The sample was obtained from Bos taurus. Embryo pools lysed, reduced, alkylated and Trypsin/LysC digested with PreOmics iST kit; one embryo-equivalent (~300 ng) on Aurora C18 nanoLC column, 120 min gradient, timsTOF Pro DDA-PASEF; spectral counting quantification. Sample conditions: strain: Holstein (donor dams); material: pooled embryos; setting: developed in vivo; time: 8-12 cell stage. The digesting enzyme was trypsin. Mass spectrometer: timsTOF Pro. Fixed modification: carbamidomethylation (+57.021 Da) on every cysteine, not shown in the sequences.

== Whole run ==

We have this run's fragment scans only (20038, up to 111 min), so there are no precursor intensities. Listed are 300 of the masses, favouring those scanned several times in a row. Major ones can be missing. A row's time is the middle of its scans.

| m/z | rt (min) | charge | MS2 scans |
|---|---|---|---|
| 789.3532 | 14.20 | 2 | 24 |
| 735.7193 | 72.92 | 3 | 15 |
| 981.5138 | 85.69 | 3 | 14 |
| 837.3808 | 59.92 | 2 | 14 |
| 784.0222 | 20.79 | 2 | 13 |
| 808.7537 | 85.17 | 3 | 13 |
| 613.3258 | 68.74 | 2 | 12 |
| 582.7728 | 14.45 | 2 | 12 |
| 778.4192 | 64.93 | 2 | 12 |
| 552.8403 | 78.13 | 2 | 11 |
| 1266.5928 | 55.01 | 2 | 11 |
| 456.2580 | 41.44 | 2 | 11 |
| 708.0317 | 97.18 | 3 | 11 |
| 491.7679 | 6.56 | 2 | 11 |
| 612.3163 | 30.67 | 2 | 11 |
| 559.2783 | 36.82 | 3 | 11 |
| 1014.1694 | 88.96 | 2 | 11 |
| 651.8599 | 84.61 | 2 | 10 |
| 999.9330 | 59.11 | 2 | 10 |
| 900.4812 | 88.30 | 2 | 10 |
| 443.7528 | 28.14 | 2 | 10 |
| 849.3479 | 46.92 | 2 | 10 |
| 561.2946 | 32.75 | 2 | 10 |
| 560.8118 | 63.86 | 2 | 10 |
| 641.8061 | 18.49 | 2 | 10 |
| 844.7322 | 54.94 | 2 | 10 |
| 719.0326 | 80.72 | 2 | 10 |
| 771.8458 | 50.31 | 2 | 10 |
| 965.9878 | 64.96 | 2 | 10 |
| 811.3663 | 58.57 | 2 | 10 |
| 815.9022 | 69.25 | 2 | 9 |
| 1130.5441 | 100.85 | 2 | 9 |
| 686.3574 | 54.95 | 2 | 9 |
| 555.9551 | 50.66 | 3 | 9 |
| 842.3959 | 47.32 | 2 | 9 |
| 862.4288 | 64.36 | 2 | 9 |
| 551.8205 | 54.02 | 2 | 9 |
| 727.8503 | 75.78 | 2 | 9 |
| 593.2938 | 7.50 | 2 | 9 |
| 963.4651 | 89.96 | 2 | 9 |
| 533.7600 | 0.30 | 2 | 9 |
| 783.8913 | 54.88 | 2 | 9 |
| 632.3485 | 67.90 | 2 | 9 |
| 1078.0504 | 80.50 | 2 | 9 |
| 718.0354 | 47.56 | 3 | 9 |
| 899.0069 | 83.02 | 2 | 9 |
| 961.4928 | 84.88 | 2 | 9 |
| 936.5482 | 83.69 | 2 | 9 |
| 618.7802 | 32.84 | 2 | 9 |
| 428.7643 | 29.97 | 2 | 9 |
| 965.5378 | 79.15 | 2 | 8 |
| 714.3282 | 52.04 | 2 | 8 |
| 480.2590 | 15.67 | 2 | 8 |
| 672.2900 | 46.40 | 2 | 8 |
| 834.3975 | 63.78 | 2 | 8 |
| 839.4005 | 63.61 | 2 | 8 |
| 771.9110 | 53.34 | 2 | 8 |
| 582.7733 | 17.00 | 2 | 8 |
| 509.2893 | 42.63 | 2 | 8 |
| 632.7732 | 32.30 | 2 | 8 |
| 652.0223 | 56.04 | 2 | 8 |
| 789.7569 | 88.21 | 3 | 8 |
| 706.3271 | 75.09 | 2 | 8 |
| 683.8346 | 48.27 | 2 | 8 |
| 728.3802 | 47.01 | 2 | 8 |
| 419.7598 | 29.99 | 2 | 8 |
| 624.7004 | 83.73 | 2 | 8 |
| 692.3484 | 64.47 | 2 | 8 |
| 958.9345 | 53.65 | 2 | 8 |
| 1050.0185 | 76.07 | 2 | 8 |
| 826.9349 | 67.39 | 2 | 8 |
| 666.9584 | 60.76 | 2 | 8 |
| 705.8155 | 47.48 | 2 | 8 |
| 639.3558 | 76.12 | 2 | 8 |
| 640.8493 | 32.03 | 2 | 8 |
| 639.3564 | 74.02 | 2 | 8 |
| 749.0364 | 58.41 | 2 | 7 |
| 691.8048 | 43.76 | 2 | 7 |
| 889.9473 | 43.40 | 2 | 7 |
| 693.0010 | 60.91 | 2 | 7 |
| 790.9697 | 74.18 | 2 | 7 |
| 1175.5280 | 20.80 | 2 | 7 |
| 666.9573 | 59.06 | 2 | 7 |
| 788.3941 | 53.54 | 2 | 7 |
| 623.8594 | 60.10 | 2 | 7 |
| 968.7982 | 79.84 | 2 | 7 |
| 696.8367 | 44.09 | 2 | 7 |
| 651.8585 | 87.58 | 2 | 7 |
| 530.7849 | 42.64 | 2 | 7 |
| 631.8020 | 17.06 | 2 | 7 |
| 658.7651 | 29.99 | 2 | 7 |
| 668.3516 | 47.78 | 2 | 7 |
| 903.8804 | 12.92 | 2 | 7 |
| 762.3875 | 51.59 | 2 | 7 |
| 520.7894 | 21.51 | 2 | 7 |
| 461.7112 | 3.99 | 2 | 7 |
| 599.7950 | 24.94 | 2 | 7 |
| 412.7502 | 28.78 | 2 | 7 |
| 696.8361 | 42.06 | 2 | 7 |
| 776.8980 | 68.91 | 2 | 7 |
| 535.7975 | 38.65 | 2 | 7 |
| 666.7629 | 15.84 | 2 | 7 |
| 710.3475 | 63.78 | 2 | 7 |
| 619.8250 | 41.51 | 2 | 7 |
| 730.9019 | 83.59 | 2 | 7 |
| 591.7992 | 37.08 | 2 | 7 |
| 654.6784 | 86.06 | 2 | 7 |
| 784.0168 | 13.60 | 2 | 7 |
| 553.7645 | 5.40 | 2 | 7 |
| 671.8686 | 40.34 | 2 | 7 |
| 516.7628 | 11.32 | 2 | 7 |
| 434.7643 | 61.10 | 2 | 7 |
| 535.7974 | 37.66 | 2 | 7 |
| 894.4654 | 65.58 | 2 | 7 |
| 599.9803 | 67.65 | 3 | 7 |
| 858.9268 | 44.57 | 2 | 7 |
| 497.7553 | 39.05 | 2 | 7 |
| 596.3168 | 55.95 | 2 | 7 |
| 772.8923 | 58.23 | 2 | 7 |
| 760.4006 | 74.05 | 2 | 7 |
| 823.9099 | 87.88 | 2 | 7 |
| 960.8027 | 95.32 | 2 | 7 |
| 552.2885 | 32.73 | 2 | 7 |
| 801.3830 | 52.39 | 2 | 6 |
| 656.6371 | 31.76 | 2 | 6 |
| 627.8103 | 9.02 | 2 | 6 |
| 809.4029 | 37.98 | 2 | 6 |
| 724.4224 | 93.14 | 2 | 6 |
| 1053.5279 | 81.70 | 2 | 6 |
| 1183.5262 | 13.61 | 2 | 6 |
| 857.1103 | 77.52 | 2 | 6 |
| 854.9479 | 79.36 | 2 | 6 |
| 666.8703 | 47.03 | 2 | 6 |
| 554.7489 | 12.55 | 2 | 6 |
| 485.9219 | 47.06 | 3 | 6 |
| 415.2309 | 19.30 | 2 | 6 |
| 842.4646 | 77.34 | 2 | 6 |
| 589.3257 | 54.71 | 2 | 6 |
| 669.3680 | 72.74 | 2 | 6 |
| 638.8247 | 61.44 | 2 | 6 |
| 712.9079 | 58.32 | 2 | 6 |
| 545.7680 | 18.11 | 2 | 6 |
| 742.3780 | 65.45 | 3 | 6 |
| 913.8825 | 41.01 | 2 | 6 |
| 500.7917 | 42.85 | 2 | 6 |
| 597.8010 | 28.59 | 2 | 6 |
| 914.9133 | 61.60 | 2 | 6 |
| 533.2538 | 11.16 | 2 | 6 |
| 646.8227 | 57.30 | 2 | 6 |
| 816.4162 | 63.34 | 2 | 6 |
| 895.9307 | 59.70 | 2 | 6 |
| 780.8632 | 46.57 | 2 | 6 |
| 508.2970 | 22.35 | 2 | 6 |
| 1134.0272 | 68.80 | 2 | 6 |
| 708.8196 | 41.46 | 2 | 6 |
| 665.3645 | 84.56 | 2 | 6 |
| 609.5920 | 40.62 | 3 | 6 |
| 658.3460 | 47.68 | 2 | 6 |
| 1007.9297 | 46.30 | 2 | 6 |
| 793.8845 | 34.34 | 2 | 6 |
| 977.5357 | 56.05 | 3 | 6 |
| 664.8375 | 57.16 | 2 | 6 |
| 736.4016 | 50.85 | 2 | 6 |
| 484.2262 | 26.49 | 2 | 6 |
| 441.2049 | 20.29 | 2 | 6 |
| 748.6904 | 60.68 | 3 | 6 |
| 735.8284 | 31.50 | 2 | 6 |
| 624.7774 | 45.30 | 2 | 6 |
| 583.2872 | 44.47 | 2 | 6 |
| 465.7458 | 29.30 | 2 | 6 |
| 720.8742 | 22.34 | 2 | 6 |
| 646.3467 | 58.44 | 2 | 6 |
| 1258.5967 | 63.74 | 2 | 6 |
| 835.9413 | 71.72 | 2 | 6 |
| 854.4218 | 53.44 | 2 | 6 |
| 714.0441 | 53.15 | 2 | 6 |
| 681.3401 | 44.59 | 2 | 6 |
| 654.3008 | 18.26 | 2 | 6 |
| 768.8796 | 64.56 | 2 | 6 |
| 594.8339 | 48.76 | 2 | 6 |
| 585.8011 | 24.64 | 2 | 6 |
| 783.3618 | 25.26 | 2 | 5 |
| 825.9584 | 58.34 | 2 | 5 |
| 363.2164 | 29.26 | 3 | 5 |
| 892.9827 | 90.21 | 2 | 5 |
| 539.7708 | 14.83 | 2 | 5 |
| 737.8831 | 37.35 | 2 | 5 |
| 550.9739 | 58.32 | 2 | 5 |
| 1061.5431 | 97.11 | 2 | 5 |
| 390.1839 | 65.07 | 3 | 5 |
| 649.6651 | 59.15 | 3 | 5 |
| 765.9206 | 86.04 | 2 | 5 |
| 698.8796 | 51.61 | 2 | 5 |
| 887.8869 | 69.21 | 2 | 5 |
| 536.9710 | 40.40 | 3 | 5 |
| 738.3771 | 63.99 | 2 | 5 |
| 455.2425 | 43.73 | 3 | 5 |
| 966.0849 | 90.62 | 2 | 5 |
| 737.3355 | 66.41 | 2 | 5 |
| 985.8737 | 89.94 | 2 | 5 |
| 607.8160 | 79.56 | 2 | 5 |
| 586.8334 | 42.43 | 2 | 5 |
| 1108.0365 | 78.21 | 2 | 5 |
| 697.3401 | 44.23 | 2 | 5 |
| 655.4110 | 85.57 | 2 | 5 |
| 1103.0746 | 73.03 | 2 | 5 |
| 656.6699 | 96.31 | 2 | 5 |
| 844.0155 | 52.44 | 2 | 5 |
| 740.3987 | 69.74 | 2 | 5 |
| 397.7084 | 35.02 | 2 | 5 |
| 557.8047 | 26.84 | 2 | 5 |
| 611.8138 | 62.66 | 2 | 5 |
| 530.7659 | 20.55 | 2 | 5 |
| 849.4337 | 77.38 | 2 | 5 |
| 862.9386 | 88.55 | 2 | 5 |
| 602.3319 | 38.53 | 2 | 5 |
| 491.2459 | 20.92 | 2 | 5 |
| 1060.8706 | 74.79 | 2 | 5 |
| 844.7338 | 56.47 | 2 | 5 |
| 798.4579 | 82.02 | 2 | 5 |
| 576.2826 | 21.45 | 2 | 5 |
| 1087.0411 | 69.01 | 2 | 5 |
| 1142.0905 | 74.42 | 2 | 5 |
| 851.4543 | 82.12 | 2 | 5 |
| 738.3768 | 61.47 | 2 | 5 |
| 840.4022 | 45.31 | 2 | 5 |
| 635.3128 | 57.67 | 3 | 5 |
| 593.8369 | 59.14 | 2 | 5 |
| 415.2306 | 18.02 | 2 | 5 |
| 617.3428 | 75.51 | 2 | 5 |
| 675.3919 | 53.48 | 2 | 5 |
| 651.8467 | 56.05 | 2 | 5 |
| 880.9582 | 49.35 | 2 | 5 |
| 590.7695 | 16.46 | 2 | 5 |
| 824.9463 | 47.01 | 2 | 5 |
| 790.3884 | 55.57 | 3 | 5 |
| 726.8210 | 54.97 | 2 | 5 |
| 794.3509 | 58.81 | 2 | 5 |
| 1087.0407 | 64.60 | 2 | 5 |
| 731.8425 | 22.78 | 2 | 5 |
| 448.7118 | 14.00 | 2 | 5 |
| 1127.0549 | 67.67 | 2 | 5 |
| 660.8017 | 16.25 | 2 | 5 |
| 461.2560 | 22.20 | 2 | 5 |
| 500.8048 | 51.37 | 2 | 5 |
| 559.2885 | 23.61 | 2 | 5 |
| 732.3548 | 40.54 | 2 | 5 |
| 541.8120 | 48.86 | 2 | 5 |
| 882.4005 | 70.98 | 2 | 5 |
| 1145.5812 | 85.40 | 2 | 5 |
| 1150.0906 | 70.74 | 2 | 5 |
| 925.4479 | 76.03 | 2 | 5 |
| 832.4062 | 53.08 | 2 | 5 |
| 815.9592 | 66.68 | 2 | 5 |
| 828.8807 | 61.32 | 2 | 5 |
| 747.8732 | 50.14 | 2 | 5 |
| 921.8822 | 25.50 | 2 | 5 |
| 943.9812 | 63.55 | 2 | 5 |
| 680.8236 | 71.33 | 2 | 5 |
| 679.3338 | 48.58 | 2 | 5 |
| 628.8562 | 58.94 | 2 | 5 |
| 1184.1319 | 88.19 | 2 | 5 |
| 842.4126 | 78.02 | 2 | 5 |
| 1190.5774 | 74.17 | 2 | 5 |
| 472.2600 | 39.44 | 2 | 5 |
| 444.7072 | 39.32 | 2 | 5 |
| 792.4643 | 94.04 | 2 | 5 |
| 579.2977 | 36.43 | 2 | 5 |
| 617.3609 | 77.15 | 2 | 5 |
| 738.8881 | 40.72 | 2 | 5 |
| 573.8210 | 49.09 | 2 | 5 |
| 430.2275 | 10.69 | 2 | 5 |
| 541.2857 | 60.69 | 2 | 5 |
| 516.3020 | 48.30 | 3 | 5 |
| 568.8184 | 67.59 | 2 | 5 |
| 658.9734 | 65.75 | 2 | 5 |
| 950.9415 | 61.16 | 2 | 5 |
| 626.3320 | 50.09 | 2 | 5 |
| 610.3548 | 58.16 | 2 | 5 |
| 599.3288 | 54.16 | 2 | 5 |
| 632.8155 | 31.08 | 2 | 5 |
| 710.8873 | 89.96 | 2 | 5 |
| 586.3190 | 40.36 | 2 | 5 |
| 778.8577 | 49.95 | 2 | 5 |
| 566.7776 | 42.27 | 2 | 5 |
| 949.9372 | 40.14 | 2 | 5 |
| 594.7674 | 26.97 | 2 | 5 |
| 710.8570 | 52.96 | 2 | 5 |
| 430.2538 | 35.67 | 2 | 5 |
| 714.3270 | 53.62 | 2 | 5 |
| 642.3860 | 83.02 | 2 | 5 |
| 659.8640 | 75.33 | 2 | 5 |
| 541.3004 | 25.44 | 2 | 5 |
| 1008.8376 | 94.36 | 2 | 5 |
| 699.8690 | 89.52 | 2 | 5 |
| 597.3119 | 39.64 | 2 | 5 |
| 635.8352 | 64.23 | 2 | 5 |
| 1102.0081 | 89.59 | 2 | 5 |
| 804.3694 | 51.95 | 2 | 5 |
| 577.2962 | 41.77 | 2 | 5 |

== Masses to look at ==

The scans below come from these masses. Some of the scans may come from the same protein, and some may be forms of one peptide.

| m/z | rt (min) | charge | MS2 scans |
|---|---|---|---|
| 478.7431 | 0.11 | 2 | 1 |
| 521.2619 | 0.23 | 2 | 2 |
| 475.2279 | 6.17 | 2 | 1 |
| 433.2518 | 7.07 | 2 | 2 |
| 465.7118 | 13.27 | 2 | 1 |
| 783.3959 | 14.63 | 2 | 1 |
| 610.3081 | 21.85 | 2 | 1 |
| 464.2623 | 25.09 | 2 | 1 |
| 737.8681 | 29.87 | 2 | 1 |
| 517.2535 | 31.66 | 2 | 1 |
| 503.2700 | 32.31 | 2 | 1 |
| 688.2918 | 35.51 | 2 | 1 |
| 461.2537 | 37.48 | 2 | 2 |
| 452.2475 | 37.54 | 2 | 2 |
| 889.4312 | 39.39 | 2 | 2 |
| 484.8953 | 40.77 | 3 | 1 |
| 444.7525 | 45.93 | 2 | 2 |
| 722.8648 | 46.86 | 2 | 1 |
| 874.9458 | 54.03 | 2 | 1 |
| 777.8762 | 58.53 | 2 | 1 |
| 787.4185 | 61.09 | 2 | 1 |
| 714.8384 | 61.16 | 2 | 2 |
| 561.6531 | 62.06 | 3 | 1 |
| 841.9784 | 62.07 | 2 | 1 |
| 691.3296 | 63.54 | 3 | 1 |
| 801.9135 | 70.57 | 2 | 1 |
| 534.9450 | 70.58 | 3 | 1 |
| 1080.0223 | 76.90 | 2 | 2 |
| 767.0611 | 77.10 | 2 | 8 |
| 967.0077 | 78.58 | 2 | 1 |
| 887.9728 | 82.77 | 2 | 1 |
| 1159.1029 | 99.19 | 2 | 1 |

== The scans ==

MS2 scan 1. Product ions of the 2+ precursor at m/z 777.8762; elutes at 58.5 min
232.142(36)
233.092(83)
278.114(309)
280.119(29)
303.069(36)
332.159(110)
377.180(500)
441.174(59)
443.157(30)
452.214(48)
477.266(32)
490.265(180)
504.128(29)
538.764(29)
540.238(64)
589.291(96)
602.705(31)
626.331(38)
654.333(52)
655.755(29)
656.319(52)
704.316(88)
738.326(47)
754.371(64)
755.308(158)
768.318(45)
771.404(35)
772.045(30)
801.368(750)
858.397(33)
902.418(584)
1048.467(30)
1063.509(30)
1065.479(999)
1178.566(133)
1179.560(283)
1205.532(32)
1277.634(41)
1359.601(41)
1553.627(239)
Peptide: YNVIYTPDIEDGR
Assignment confidence: confident, 99%
Assigned peaks:
* 232.142 = y2
* 278.114 = b2
* 377.180 = b3
* 477.266 = VIYT internal
* 490.265 = b4
* 589.291 = y5
* 704.316 = y6
* 754.371 = b6
* 801.368 = y7
* 902.418 = y8
* 1048.467 = y9-NH3
* 1065.479 = y9
* 1178.566 = y10
* 1277.634 = y11

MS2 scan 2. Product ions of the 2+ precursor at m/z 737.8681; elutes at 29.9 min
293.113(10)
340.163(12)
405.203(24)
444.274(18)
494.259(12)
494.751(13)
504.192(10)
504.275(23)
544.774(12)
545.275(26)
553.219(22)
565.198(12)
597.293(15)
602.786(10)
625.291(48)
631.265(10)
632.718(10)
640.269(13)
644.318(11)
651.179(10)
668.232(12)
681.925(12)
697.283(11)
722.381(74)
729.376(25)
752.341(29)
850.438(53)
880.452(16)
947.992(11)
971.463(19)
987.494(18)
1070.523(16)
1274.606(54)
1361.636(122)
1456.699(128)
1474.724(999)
Peptide: ISADTHQFAVTER
Assignment confidence: confident, 99%
Assigned peaks:
* 405.203 = y3
* 504.275 = y4
* 544.774 = y9++
* 597.293 = a6
* 625.291 = b6
* 722.381 = y6
* 850.438 = y7
* 987.494 = y8
* 1070.523 = b10
* 1274.606 = y11
* 1361.636 = y12
* 1474.724 = prec

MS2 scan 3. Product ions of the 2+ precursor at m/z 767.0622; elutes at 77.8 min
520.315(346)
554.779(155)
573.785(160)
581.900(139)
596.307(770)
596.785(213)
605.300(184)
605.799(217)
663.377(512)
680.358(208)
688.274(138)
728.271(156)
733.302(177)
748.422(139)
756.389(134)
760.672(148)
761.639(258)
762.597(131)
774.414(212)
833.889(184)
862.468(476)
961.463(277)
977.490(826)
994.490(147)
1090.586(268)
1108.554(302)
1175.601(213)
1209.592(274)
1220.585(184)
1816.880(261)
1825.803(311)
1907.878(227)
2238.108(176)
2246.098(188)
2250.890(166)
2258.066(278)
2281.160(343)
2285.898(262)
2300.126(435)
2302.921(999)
Peptide: unidentified

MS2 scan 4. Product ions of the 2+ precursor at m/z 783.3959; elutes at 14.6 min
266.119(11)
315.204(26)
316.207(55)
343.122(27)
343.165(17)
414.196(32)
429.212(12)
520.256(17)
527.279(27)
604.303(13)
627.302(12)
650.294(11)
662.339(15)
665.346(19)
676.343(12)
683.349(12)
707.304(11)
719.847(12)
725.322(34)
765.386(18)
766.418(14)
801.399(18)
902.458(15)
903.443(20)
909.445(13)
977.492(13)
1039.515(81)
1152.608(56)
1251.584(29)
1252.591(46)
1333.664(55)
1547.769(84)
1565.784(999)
Peptide: VDQALHTQTAADPAK
Assignment confidence: confident, 99%
Assigned peaks:
* 315.204 = y3
* 343.165 = b3
* 414.196 = b4
* 520.256 = y10++
* 527.279 = b5
* 676.343 = y13++
* 765.386 = b7
* 801.399 = y8
* 902.458 = y9
* 1039.515 = y10
* 1152.608 = y11
* 1251.584 = b12
* 1333.664 = y13-H2O
* 1565.784 = prec

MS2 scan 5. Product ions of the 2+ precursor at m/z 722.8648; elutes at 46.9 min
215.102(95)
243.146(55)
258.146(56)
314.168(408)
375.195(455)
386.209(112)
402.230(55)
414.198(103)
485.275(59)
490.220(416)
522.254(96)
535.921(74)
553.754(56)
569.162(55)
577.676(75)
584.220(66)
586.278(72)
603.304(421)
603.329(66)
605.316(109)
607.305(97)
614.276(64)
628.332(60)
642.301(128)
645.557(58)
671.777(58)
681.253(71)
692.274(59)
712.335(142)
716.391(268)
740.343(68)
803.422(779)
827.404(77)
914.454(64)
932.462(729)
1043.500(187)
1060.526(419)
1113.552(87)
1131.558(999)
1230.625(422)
Peptide: DVVAQESLLDGGNK
Assignment confidence: confident, 99%
Assigned peaks:
* 215.102 = b2
* 243.146 = y2-H2O
* 314.168 = b3
* 375.195 = y4
* 490.220 = y5
* 522.254 = y10-NH3++
* 586.278 = y6-NH3
* 603.304 = y6
* 607.305 = y12-NH3++
* 642.301 = b6
* 716.391 = y7
* 803.422 = y8
* 914.454 = y9-H2O
* 932.462 = y9
* 1043.500 = y10-NH3
* 1060.526 = y10
* 1113.552 = y11-H2O
* 1131.558 = y11
* 1230.625 = y12

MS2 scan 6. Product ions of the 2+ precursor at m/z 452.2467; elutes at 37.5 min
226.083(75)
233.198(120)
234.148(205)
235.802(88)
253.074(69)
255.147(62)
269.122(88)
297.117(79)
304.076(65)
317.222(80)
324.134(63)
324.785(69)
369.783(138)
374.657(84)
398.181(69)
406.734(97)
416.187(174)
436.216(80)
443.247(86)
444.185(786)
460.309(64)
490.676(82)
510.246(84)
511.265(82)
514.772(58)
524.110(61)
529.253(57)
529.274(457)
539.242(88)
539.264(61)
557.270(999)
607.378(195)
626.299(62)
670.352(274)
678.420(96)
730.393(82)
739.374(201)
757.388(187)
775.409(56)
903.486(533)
Peptide: QD[Dehydrated]AFLLSK
Assignment confidence: probable, 90%
Assigned peaks:
* 226.083 = b2
* 234.148 = y2
* 269.122 = a3
* 297.117 = b3
* 443.247 = prec-H2O++
* 444.185 = b4
* 460.309 = y4
* 529.274 = a5
* 539.264 = b5-H2O
* 557.270 = b5
* 607.378 = y5
* 670.352 = b6
* 678.420 = y6
* 739.374 = b7-H2O
* 757.388 = b7
* 903.486 = prec

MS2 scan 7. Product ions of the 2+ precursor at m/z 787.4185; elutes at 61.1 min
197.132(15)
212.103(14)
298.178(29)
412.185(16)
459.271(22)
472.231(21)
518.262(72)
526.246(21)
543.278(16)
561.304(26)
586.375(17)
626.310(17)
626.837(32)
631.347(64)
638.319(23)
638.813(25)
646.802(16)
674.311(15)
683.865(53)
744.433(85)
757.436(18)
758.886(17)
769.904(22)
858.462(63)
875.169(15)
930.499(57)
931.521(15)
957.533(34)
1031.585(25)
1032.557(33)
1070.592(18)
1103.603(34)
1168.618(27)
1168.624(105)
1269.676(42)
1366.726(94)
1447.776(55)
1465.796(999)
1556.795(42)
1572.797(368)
Peptide: LQETATWLLSQQR
Assignment confidence: probable, 90%
Assigned peaks:
* 472.231 = b4
* 518.262 = y4
* 526.246 = b5-NH3
* 543.278 = b5
* 626.310 = b6-H2O
* 631.347 = y5
* 744.433 = y6
* 930.499 = y7

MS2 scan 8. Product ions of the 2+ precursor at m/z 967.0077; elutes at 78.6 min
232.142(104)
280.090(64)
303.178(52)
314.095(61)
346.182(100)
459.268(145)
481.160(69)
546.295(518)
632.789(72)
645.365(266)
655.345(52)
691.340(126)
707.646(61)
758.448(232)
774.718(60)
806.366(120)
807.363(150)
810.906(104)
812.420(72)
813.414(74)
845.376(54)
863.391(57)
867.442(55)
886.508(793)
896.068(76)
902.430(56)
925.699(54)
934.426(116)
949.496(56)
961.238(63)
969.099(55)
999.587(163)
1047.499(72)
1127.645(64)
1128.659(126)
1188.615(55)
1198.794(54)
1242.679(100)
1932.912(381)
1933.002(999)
Peptide: AAAVSSGFDGAIQLVSLNGR
Assignment confidence: confident, 99%
Assigned peaks:
* 232.142 = y2
* 346.182 = y3
* 459.268 = y4
* 546.295 = y5
* 645.365 = y6
* 691.340 = b8
* 758.448 = y7
* 806.366 = b9
* 810.906 = y16++
* 845.376 = b10-H2O
* 863.391 = b10
* 886.508 = y8
* 934.426 = b11
* 999.587 = y9
* 1047.499 = b12
* 1127.645 = y11
* 1242.679 = y12
* 1933.002 = prec

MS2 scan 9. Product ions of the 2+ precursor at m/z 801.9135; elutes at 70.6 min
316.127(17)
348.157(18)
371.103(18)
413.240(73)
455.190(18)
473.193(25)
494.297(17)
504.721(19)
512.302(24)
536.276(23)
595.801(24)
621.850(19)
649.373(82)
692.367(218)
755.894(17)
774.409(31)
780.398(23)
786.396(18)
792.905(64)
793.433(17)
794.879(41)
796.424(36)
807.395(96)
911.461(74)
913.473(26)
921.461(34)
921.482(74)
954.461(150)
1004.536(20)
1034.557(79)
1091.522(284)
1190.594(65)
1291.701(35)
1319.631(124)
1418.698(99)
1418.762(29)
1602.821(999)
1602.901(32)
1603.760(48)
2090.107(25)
Peptide: AIVEVHFDPTTAFR
Assignment confidence: confident, 99%
Assigned peaks:
* 413.240 = b4
* 494.297 = b5-H2O
* 512.302 = b5
* 595.801 = y10++
* 649.373 = b6
* 692.367 = y6
* 792.905 = prec-H2O++
* 796.424 = b7
* 807.395 = y7
* 911.461 = b8
* 954.461 = y8
* 1091.522 = y9
* 1190.594 = y10
* 1319.631 = y11
* 1418.698 = y12
* 1602.821 = prec

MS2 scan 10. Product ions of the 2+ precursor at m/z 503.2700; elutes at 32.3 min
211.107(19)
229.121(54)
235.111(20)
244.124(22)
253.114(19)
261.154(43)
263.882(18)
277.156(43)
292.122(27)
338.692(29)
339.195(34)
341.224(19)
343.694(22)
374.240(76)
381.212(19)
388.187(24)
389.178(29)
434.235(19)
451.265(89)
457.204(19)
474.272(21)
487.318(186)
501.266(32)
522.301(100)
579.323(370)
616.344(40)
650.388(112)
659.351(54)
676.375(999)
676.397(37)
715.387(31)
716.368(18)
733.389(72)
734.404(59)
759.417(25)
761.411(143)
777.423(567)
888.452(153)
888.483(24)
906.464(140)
Peptide: VETPGAYLR
Assignment confidence: confident, 99%
Assigned peaks:
* 211.107 = b2-H2O
* 229.121 = b2
* 277.156 = YL internal
* 338.692 = y6++
* 389.178 = PGAY internal
* 434.235 = y3-NH3
* 451.265 = y3
* 522.301 = y4
* 579.323 = y5
* 659.351 = y6-NH3
* 676.375 = y6
* 759.417 = y7-H2O
* 777.423 = y7
* 888.452 = y8-H2O
* 906.464 = y8

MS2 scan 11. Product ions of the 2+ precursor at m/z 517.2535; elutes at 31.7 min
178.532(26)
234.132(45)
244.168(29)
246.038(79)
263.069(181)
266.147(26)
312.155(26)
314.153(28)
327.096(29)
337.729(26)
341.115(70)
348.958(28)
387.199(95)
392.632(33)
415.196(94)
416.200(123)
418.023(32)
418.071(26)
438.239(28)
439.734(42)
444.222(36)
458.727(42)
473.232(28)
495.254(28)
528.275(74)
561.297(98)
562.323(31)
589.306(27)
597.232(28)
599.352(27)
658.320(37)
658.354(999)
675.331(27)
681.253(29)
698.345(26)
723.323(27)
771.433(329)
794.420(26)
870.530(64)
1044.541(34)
Peptide: DM[Oxidation]LPGPYPK
Assignment confidence: confident, 99%
Assigned peaks:
* 244.168 = y2
* 263.069 = b2
* 312.155 = b3-CH4SO
* 415.196 = M[Oxidation]LPG internal
* 561.297 = y5
* 658.354 = y6
* 771.433 = y7

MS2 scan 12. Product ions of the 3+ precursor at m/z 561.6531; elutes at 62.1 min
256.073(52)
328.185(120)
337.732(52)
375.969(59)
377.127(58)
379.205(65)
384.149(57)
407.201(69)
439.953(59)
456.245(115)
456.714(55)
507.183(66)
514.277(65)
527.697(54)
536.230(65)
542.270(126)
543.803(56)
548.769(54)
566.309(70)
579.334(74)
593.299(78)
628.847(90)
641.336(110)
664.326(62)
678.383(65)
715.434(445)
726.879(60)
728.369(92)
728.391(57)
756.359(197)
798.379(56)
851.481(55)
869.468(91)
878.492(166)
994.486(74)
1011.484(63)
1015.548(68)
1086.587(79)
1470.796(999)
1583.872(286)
Peptide: VIDVIGAHYPGTLTVK
Assignment confidence: confident, 99%
Assigned peaks:
* 328.185 = b3
* 379.205 = IGAH internal
* 543.803 = y10++
* 628.847 = y12++
* 678.383 = y13++
* 715.434 = y7
* 878.492 = y8
* 1015.548 = y9
* 1086.587 = y10
* 1470.796 = y14
* 1583.872 = y15

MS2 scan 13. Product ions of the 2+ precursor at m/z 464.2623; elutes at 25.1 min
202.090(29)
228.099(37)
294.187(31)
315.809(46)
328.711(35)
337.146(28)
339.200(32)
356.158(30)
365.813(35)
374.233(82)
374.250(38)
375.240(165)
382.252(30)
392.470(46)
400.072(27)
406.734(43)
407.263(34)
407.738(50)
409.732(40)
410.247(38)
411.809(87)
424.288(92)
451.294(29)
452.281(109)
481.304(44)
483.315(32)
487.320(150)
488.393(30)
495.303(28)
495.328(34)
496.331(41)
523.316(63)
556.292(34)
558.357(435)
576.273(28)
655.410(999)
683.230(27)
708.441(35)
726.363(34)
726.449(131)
Peptide: SNAPALGLGK
Assignment confidence: confident, 99%
Assigned peaks:
* 339.200 = PALG internal
* 374.233 = y4
* 452.281 = PALGL internal
* 487.320 = y5
* 558.357 = y6
* 655.410 = y7
* 726.449 = y8

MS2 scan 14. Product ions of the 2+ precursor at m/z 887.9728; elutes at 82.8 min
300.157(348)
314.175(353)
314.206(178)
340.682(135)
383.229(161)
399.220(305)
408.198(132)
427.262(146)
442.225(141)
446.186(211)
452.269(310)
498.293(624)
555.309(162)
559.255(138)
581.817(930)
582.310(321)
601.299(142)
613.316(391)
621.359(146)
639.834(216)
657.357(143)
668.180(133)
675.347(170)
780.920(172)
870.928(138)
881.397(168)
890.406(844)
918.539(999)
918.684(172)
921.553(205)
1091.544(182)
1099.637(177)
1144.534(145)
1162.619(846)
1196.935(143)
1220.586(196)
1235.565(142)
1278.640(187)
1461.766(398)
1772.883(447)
Peptide: DVVLADPM[Oxidation]PSLAVYLR
Assignment confidence: probable, 90%
Assigned peaks:
* 300.157 = LAD internal
* 314.175 = b3
* 399.220 = VLAD internal
* 427.262 = b4
* 498.293 = b5
* 581.817 = y10++
* 613.316 = b6
* 780.920 = y14++
* 918.539 = y8
* 1162.619 = y10
* 1461.766 = y13

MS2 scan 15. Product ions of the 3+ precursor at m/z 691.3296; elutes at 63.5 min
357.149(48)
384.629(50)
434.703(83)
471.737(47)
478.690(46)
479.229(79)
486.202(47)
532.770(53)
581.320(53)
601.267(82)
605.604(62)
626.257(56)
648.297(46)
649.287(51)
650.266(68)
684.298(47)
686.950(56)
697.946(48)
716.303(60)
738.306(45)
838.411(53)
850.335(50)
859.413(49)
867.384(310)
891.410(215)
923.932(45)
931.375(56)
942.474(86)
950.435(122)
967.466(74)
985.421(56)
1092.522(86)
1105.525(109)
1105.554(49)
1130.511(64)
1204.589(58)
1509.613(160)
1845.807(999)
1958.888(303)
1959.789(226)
Peptide: LLGFSTHADYVLEM[Oxidation]NM[Oxidation]AK
Assignment confidence: probable, 90%
Assigned peaks:
* 434.703 = y7++
* 471.737 = b9++
* 479.229 = y4
* 626.257 = y5
* 942.474 = b9
* 950.435 = y8-NH3
* 967.466 = y8
* 1105.525 = b10
* 1130.511 = y9
* 1204.589 = b11
* 1845.807 = y16
* 1958.888 = y17

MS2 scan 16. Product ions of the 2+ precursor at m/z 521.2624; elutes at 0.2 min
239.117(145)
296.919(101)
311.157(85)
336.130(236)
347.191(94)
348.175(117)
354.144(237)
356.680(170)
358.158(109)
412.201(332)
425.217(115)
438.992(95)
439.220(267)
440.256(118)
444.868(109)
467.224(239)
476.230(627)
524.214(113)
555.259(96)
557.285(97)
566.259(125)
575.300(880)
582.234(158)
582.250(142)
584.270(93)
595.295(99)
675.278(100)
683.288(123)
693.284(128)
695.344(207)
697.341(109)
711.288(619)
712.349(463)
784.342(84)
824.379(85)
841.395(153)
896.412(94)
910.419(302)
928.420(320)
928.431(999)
Peptide: ISEHVEEAK
Assignment confidence: confident, 99%
Assigned peaks:
* 347.191 = y3
* 348.175 = b6++
* 356.680 = y6++
* 358.158 = VEE internal
* 412.201 = y7-H2O++
* 467.224 = b4
* 476.230 = y4
* 557.285 = y5-H2O
* 575.300 = y5
* 695.344 = b6
* 712.349 = y6
* 824.379 = b7
* 841.395 = y7
* 910.419 = y8-H2O
* 928.431 = y8

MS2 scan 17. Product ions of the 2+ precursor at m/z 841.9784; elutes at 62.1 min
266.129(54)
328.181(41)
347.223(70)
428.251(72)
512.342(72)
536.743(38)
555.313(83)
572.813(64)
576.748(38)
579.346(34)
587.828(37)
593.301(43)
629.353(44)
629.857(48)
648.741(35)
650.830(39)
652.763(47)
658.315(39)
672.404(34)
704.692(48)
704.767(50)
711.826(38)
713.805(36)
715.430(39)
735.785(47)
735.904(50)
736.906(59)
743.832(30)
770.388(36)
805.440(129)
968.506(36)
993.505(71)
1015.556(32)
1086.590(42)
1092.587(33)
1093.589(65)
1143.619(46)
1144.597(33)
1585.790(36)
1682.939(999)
The same neutral mass as scan 12, in a different charge state and at about the same time. Recurring here: scan 12's b3, y7, y9 and y10.
Peptide: VIDVIGAHYPGTLTVK
Assignment confidence: probable, 90%
Assigned peaks:
* 328.181 = b3
* 347.223 = y3
* 579.346 = b6-H2O
* 715.430 = y7
* 735.904 = y14++
* 805.440 = b8
* 968.506 = b9
* 1015.556 = y9
* 1086.590 = y10
* 1143.619 = y11
* 1682.939 = prec

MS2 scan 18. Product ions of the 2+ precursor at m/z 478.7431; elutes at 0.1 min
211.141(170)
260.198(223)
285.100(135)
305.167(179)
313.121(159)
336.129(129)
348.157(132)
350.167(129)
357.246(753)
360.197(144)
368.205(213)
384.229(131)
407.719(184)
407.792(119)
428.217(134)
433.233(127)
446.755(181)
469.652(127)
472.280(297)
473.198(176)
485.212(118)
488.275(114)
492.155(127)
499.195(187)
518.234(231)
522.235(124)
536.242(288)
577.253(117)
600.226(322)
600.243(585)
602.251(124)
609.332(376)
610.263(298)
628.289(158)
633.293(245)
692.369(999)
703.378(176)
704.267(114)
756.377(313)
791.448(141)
Peptide: TVM[Oxidation]HDPLK
Assignment confidence: confident, 99%
Assigned peaks:
* 260.198 = y2
* 305.167 = y5++
* 348.157 = b3
* 357.246 = y3
* 428.217 = y7++
* 472.280 = y4
* 485.212 = b4
* 499.195 = VM[Oxidation]HD internal
* 536.242 = b5-CH4SO
* 600.243 = b5
* 609.332 = y5
* 633.293 = b6-CH4SO
* 692.369 = y6-CH4SO
* 756.377 = y6

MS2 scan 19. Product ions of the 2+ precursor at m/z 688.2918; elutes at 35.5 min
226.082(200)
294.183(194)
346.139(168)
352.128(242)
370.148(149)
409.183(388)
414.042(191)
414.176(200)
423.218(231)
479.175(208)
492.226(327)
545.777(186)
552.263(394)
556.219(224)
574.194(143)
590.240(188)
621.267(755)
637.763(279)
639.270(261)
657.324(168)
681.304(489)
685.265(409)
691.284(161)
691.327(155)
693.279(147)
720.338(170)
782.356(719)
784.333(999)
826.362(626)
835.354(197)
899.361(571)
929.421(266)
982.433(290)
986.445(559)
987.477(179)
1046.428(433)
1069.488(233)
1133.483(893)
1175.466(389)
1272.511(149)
Peptide: LSEFDVEM[Oxidation]SM[Oxidation]R
Assignment confidence: confident, 99%
Assigned peaks:
* 409.183 = y3
* 479.175 = SEFD internal
* 492.226 = y4-CH4SO
* 556.219 = y4
* 621.267 = y5-CH4SO
* 685.265 = y5
* 691.327 = b6
* 720.338 = y6-CH4SO
* 784.333 = y6
* 835.354 = y7-CH4SO
* 899.361 = y7
* 982.433 = y8-CH4SO
* 1046.428 = y8
* 1175.466 = y9
Further peaks fit a co-eluting peptide: NEM[Oxidation]GFTEEEFK (2+, m/z 688.79): y2 294.183, y4 552.263, y5 681.304, y6 782.356, y7 929.421, y8 986.445, y9 1133.483

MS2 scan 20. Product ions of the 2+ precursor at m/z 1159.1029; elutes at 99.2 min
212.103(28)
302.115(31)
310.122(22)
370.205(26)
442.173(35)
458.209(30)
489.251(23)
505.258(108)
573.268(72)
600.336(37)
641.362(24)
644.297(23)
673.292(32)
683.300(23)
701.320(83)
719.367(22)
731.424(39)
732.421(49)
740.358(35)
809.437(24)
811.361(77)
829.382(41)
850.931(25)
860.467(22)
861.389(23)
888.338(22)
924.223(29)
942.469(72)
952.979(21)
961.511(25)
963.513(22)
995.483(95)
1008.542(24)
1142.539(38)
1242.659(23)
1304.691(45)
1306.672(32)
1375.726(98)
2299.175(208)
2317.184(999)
Peptide: WDLSAQQIAELTTELIEQTK
Assignment confidence: confident, 99%
Assigned peaks:
* 302.115 = b2
* 370.205 = QQI internal
* 505.258 = y4
* 573.268 = b5
* 600.336 = y5-H2O
* 701.320 = b6
* 731.424 = y6
* 811.361 = b7-H2O
* 829.382 = b7
* 860.467 = y7
* 942.469 = b8
* 961.511 = y8
* 995.483 = b9-H2O
* 1008.542 = y18++
* 1142.539 = b10
* 1304.691 = y11
* 1375.726 = y12
* 2317.184 = prec

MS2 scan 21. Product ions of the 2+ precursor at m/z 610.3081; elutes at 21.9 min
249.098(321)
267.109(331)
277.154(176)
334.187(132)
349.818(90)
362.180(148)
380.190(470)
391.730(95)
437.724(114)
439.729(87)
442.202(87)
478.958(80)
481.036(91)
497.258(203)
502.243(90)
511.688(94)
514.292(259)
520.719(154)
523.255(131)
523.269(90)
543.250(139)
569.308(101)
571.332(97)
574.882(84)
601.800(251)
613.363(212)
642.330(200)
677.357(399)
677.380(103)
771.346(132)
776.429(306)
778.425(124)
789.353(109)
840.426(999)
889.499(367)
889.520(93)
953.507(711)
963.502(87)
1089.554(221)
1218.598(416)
Peptide: EHLYVM[Oxidation]VNAK
Assignment confidence: confident, 99%
Assigned peaks:
* 249.098 = b2-H2O
* 267.109 = b2
* 277.154 = LY internal
* 362.180 = b3-H2O
* 380.190 = b3
* 514.292 = y5-CH4SO
* 523.255 = LYVM[Oxidation] internal
* 543.250 = b4
* 601.800 = prec-NH3++
* 613.363 = y6-CH4SO
* 642.330 = b5
* 677.357 = y6
* 771.346 = b6-H2O
* 776.429 = y7-CH4SO
* 789.353 = b6
* 840.426 = y7
* 953.507 = y8

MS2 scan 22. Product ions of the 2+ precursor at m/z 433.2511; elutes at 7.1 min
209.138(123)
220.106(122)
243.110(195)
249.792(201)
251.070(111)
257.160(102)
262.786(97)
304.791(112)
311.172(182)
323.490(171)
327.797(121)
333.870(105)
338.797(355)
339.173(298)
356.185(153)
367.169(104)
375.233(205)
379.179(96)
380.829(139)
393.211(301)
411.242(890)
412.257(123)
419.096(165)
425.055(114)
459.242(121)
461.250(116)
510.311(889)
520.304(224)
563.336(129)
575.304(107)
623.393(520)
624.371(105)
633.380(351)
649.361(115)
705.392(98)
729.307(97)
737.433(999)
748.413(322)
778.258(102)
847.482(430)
Peptide: QNLVHVR
Assignment confidence: confident, 98%
Assigned peaks:
* 243.110 = b2
* 257.160 = y2-NH3
* 356.185 = b3
* 411.242 = y3
* 510.311 = y4
* 623.393 = y5
* 737.433 = y6

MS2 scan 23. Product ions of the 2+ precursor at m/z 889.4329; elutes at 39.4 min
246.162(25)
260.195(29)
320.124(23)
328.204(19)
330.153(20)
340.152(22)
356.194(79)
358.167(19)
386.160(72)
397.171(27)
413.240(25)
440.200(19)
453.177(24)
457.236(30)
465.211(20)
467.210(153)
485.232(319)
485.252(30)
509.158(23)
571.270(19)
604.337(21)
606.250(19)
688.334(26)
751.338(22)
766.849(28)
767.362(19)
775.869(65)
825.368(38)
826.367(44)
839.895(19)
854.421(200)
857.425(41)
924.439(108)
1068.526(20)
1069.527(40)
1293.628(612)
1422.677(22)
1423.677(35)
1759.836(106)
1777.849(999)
Peptide: VGAQEPQDVSYENTLK
Assignment confidence: confident, 99%
Assigned peaks:
* 260.195 = y2
* 356.194 = b4
* 457.236 = a5
* 485.232 = b5
* 604.337 = y5
* 767.362 = y13-NH3++
* 775.869 = y13++
* 825.368 = b8
* 839.895 = y15++
* 854.421 = y7
* 924.439 = b9
* 1068.526 = y9
* 1293.628 = y11
* 1422.677 = y12
* 1423.677 = y12 iso1
* 1777.849 = prec

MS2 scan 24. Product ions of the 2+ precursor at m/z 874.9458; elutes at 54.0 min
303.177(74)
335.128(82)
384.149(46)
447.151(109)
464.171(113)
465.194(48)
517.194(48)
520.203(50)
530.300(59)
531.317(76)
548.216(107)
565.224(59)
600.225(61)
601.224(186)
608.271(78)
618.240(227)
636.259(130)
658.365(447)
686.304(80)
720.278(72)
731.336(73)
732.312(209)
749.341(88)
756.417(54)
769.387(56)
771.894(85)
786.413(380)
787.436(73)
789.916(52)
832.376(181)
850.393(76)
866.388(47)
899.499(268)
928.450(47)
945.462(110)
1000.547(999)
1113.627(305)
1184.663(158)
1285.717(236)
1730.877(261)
Peptide: GNYETALTLQQNLQR
Assignment confidence: confident, 99%
Assigned peaks:
* 303.177 = y2
* 335.128 = b3
* 447.151 = b4-NH3
* 464.171 = b4
* 465.194 = YETA internal
* 530.300 = y4
* 565.224 = b5
* 618.240 = b6-H2O
* 636.259 = b6
* 658.365 = y5
* 731.336 = b7-H2O
* 732.312 = b7-NH3
* 749.341 = b7
* 769.387 = y6-NH3
* 786.413 = y6
* 832.376 = b8-H2O
* 850.393 = b8
* 899.499 = y7
* 945.462 = b9-H2O
* 1000.547 = y8
* 1113.627 = y9
* 1184.663 = y10
* 1285.717 = y11

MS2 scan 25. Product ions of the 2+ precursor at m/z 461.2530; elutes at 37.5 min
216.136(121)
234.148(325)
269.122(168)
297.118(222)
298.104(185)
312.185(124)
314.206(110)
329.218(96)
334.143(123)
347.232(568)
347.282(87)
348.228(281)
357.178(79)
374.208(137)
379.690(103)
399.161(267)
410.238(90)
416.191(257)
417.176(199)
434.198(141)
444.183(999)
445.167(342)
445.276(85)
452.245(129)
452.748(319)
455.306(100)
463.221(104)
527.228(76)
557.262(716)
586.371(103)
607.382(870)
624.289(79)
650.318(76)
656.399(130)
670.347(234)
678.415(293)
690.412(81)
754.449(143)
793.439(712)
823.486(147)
Relative to scan 6, this peptide measures about 18.01 Da heavier. Shared peaks include that scan's y2, y5 and y6.
Peptide: QDAFLLSK
Assignment confidence: confident, 99%
Assigned peaks:
* 216.136 = y2-H2O
* 234.148 = y2
* 297.118 = b3-H2O
* 298.104 = b3-NH3
* 314.206 = LLS internal
* 329.218 = y3-H2O
* 334.143 = DAF internal
* 347.232 = y3
* 444.183 = b4-H2O
* 445.167 = b4-NH3
* 452.245 = prec-H2O++
* 452.748 = prec-NH3++
* 557.262 = b5-H2O
* 607.382 = y5
* 670.347 = b6-H2O
* 678.415 = y6
* 793.439 = y7

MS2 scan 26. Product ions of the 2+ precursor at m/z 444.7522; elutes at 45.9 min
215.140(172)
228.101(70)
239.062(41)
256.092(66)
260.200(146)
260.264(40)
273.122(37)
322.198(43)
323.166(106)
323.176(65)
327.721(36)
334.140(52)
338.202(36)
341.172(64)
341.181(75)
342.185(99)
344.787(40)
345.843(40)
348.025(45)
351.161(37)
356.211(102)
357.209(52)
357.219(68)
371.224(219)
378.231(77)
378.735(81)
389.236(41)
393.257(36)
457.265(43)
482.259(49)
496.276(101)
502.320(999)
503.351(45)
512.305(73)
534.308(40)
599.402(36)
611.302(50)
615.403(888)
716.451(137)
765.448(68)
Peptide: DGTILELK
Assignment confidence: confident, 99%
Assigned peaks:
* 256.092 = b3-H2O
* 371.224 = y3-H2O
* 378.231 = y7-H2O++
* 389.236 = y3
* 457.265 = TILE internal
* 482.259 = b5-H2O
* 502.320 = y4
* 611.302 = b6-H2O
* 615.403 = y5
* 716.451 = y6

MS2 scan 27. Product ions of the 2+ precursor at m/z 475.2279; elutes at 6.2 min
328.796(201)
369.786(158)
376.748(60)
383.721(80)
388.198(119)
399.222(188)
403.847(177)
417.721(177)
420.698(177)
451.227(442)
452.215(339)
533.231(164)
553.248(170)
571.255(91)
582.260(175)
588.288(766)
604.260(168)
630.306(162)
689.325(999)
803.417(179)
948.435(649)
Peptide: M[Oxidation]ITHFER
Assignment confidence: confident, 98%
Assigned peaks:
* 451.227 = y3
* 571.255 = y4-NH3
* 588.288 = y4
* 689.325 = y5

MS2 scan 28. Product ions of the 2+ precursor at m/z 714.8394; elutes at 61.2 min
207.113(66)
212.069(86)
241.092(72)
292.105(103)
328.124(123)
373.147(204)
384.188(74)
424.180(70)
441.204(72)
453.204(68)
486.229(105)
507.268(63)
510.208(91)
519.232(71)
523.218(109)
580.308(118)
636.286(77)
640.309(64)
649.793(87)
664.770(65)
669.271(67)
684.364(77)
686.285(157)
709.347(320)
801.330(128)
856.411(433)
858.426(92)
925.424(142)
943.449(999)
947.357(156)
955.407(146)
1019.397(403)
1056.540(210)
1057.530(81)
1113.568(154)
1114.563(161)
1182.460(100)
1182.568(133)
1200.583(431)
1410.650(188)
Peptide: NNSGLSFEELYR
Assignment confidence: confident, 99%
Assigned peaks:
* 212.069 = b2-NH3
* 373.147 = b4
* 486.229 = b5
* 580.308 = y4
* 709.347 = y5
* 856.411 = y6
* 925.424 = y7-H2O
* 943.449 = y7
* 1056.540 = y8
* 1113.568 = y9
* 1114.563 = y9 iso1
* 1182.568 = y10-H2O
* 1200.583 = y10

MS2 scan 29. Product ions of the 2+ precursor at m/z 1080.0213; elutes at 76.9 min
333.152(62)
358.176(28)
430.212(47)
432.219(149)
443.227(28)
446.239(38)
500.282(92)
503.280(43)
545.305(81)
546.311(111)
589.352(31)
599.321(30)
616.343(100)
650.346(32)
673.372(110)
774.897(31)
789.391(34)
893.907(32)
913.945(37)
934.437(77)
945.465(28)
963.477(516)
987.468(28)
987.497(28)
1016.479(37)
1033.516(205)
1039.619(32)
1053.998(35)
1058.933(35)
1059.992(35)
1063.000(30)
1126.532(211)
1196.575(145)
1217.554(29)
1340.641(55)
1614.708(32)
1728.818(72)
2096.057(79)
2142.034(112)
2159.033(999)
Peptide: GQFVLAGM[Oxidation]NVYPSEFENIK
Assignment confidence: confident, 99%
Assigned peaks:
* 333.152 = b3
* 432.219 = b4
* 503.280 = y4
* 545.305 = b5
* 599.321 = b6-NH3
* 616.343 = b6
* 650.346 = y5
* 673.372 = b7
* 913.945 = y16++
* 934.437 = b9
* 945.465 = y8-H2O
* 963.477 = y8
* 987.497 = y17++
* 1016.479 = b10-NH3
* 1033.516 = b10
* 1126.532 = y9
* 1196.575 = b11
* 2159.033 = prec

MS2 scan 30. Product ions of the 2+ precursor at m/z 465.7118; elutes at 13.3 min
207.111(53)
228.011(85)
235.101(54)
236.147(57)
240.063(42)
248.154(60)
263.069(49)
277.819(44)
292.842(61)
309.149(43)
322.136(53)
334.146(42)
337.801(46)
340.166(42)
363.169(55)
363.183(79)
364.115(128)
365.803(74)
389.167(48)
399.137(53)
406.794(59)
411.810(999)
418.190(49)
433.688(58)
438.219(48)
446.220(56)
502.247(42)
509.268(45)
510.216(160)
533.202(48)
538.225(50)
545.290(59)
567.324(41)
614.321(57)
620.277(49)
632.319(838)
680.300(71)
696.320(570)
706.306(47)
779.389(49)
Peptide: SFSVM[Oxidation]DTK
Assignment confidence: confident, 99%
Assigned peaks:
* 207.111 = a2
* 322.136 = b3
* 334.146 = SVM[Oxidation] internal
* 363.183 = y3
* 364.115 = M[Oxidation]DT internal
* 510.216 = y4
* 545.290 = y5-CH4SO
* 696.320 = y6
* 779.389 = y7-CH4SO

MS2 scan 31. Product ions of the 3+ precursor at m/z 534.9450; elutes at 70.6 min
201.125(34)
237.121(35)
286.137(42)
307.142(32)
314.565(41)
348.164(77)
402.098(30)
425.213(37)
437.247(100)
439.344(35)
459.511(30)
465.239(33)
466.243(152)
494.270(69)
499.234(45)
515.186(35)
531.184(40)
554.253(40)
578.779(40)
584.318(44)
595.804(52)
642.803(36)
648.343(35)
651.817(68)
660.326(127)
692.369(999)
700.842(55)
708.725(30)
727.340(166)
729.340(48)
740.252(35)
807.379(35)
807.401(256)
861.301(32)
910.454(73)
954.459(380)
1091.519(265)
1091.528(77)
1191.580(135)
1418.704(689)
The same neutral mass as scan 9, in a different charge state and at about the same time. Shared peaks include that scan's y6, y7, y8, y9, y10++ and y12.
Peptide: AIVEVHFDPTTAFR
Assignment confidence: confident, 99%
Assigned peaks:
* 494.270 = y4
* 595.804 = y10++
* 651.817 = y11-NH3++
* 660.326 = y11++
* 692.369 = y6
* 700.842 = y12-H2O++
* 807.401 = y7
* 954.459 = y8
* 1091.528 = y9
* 1418.704 = y12

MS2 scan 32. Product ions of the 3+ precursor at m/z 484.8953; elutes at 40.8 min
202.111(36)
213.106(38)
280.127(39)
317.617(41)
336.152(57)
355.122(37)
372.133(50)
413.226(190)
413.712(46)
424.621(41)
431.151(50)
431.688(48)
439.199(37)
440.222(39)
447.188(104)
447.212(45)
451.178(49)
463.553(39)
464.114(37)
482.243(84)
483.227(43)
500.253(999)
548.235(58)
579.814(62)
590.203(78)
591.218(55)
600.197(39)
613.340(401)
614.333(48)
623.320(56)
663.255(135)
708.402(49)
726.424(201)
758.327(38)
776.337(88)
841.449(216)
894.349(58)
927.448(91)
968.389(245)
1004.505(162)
Peptide: M[Oxidation]ETAYDLISHTR
Assignment confidence: confident, 99%
Assigned peaks:
* 336.152 = TAY internal
* 413.226 = y3
* 431.151 = b4-H2O
* 451.178 = TAYD internal
* 482.243 = y4-H2O
* 483.227 = y4-NH3
* 500.253 = y4
* 548.235 = b5-CH4SO
* 613.340 = y5
* 663.255 = b6-CH4SO
* 708.402 = y6-H2O
* 726.424 = y6
* 841.449 = y7
* 1004.505 = y8

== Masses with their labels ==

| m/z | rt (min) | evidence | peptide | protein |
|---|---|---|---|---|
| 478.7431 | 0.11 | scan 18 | TVM[Oxidation]HDPLK | TMEM87A |
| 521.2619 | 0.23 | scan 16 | ISEHVEEAK | STX3 |
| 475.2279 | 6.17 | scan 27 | M[Oxidation]ITHFER | TMEM87A |
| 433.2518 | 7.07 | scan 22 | QNLVHVR | PIWIL3 |
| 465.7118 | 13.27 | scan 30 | SFSVM[Oxidation]DTK | NACHT domain-containing protein (A0A3Q1MRD1) |
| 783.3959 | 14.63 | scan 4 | VDQALHTQTAADPAK | THOP1 |
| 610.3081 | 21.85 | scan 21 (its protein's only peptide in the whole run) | EHLYVM[Oxidation]VNAK | CLNS1A (rests on one peptide) |
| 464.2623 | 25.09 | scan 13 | SNAPALGLGK | PLAT |
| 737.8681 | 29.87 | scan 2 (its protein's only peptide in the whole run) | ISADTHQFAVTER | ERGIC2 (rests on one peptide) |
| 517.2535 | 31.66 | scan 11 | DM[Oxidation]LPGPYPK | NDUFB8 |
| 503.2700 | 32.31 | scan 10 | VETPGAYLR | TLE6 |
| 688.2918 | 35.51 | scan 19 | LSEFDVEM[Oxidation]SM[Oxidation]R | THOP1 |
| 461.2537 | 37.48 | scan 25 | QDAFLLSK | THOP1 |
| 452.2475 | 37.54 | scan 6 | QD[Dehydrated]AFLLSK | THOP1 |
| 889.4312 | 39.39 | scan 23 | VGAQEPQDVSYENTLK | THOP1 |
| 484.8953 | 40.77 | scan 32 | M[Oxidation]ETAYDLISHTR | PIWIL3 |
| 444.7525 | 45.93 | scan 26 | DGTILELK | TLE6 |
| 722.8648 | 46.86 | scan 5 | DVVAQESLLDGGNK | AGRN |
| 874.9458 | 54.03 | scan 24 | GNYETALTLQQNLQR | PIWIL3 |
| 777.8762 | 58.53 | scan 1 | YNVIYTPDIEDGR | PIWIL3 |
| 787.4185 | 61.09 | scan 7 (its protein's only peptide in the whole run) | LQETATWLLSQQR | C4 (rests on one peptide) |
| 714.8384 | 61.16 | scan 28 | NNSGLSFEELYR | CUL3 |
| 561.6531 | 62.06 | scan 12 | VIDVIGAHYPGTLTVK | GALC |
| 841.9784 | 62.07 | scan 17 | VIDVIGAHYPGTLTVK | GALC |
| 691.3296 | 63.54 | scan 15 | LLGFSTHADYVLEM[Oxidation]NM[Oxidation]AK | THOP1 |
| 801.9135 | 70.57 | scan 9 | AIVEVHFDPTTAFR | AGRN |
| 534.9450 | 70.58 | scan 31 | AIVEVHFDPTTAFR | AGRN |
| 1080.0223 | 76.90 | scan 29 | GQFVLAGM[Oxidation]NVYPSEFENIK | PDIA5 |
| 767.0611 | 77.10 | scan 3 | unlabelled | - |
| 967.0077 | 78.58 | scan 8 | AAAVSSGFDGAIQLVSLNGR | AGRN |
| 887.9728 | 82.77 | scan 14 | DVVLADPM[Oxidation]PSLAVYLR | DHRS7B |
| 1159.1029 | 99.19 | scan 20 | WDLSAQQIAELTTELIEQTK | THOP1 |

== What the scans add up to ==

- Scans 1, 22, 24 and 32: 4 peptides of PIWIL3 (PIWIL3, E1B838). These scans cover residues 122-128, 159-171, 302-313 and 529-543 of its 890 residues.
- Scans 4, 6, 15, 19, 20, 23 and 25: 6 peptides of Thimet oligopeptidase (THOP1, Q1JPJ8). These scans cover residues 26-45, 51-66, 105-115, 269-286, 560-574 and 668-675 of its 687 residues.
- Scans 5, 8, 9 and 31: 3 peptides of Agrin (AGRN, A0A3Q1LTY7). These scans cover residues 80-93, 1227-1240 and 1800-1819 of its 2068 residues.
- Scans 10 and 26: 2 peptides of Transducin-like enhancer protein 6 (TLE6, A0AAA9ST08). These scans cover residues 362-370 and 533-540 of its 604 residues.
- Scans 18 and 27: 2 peptides of Transmembrane protein 87A (TMEM87A, A0AAA9TJA9). These scans cover residues 168-175 and 546-552 of its 556 residues.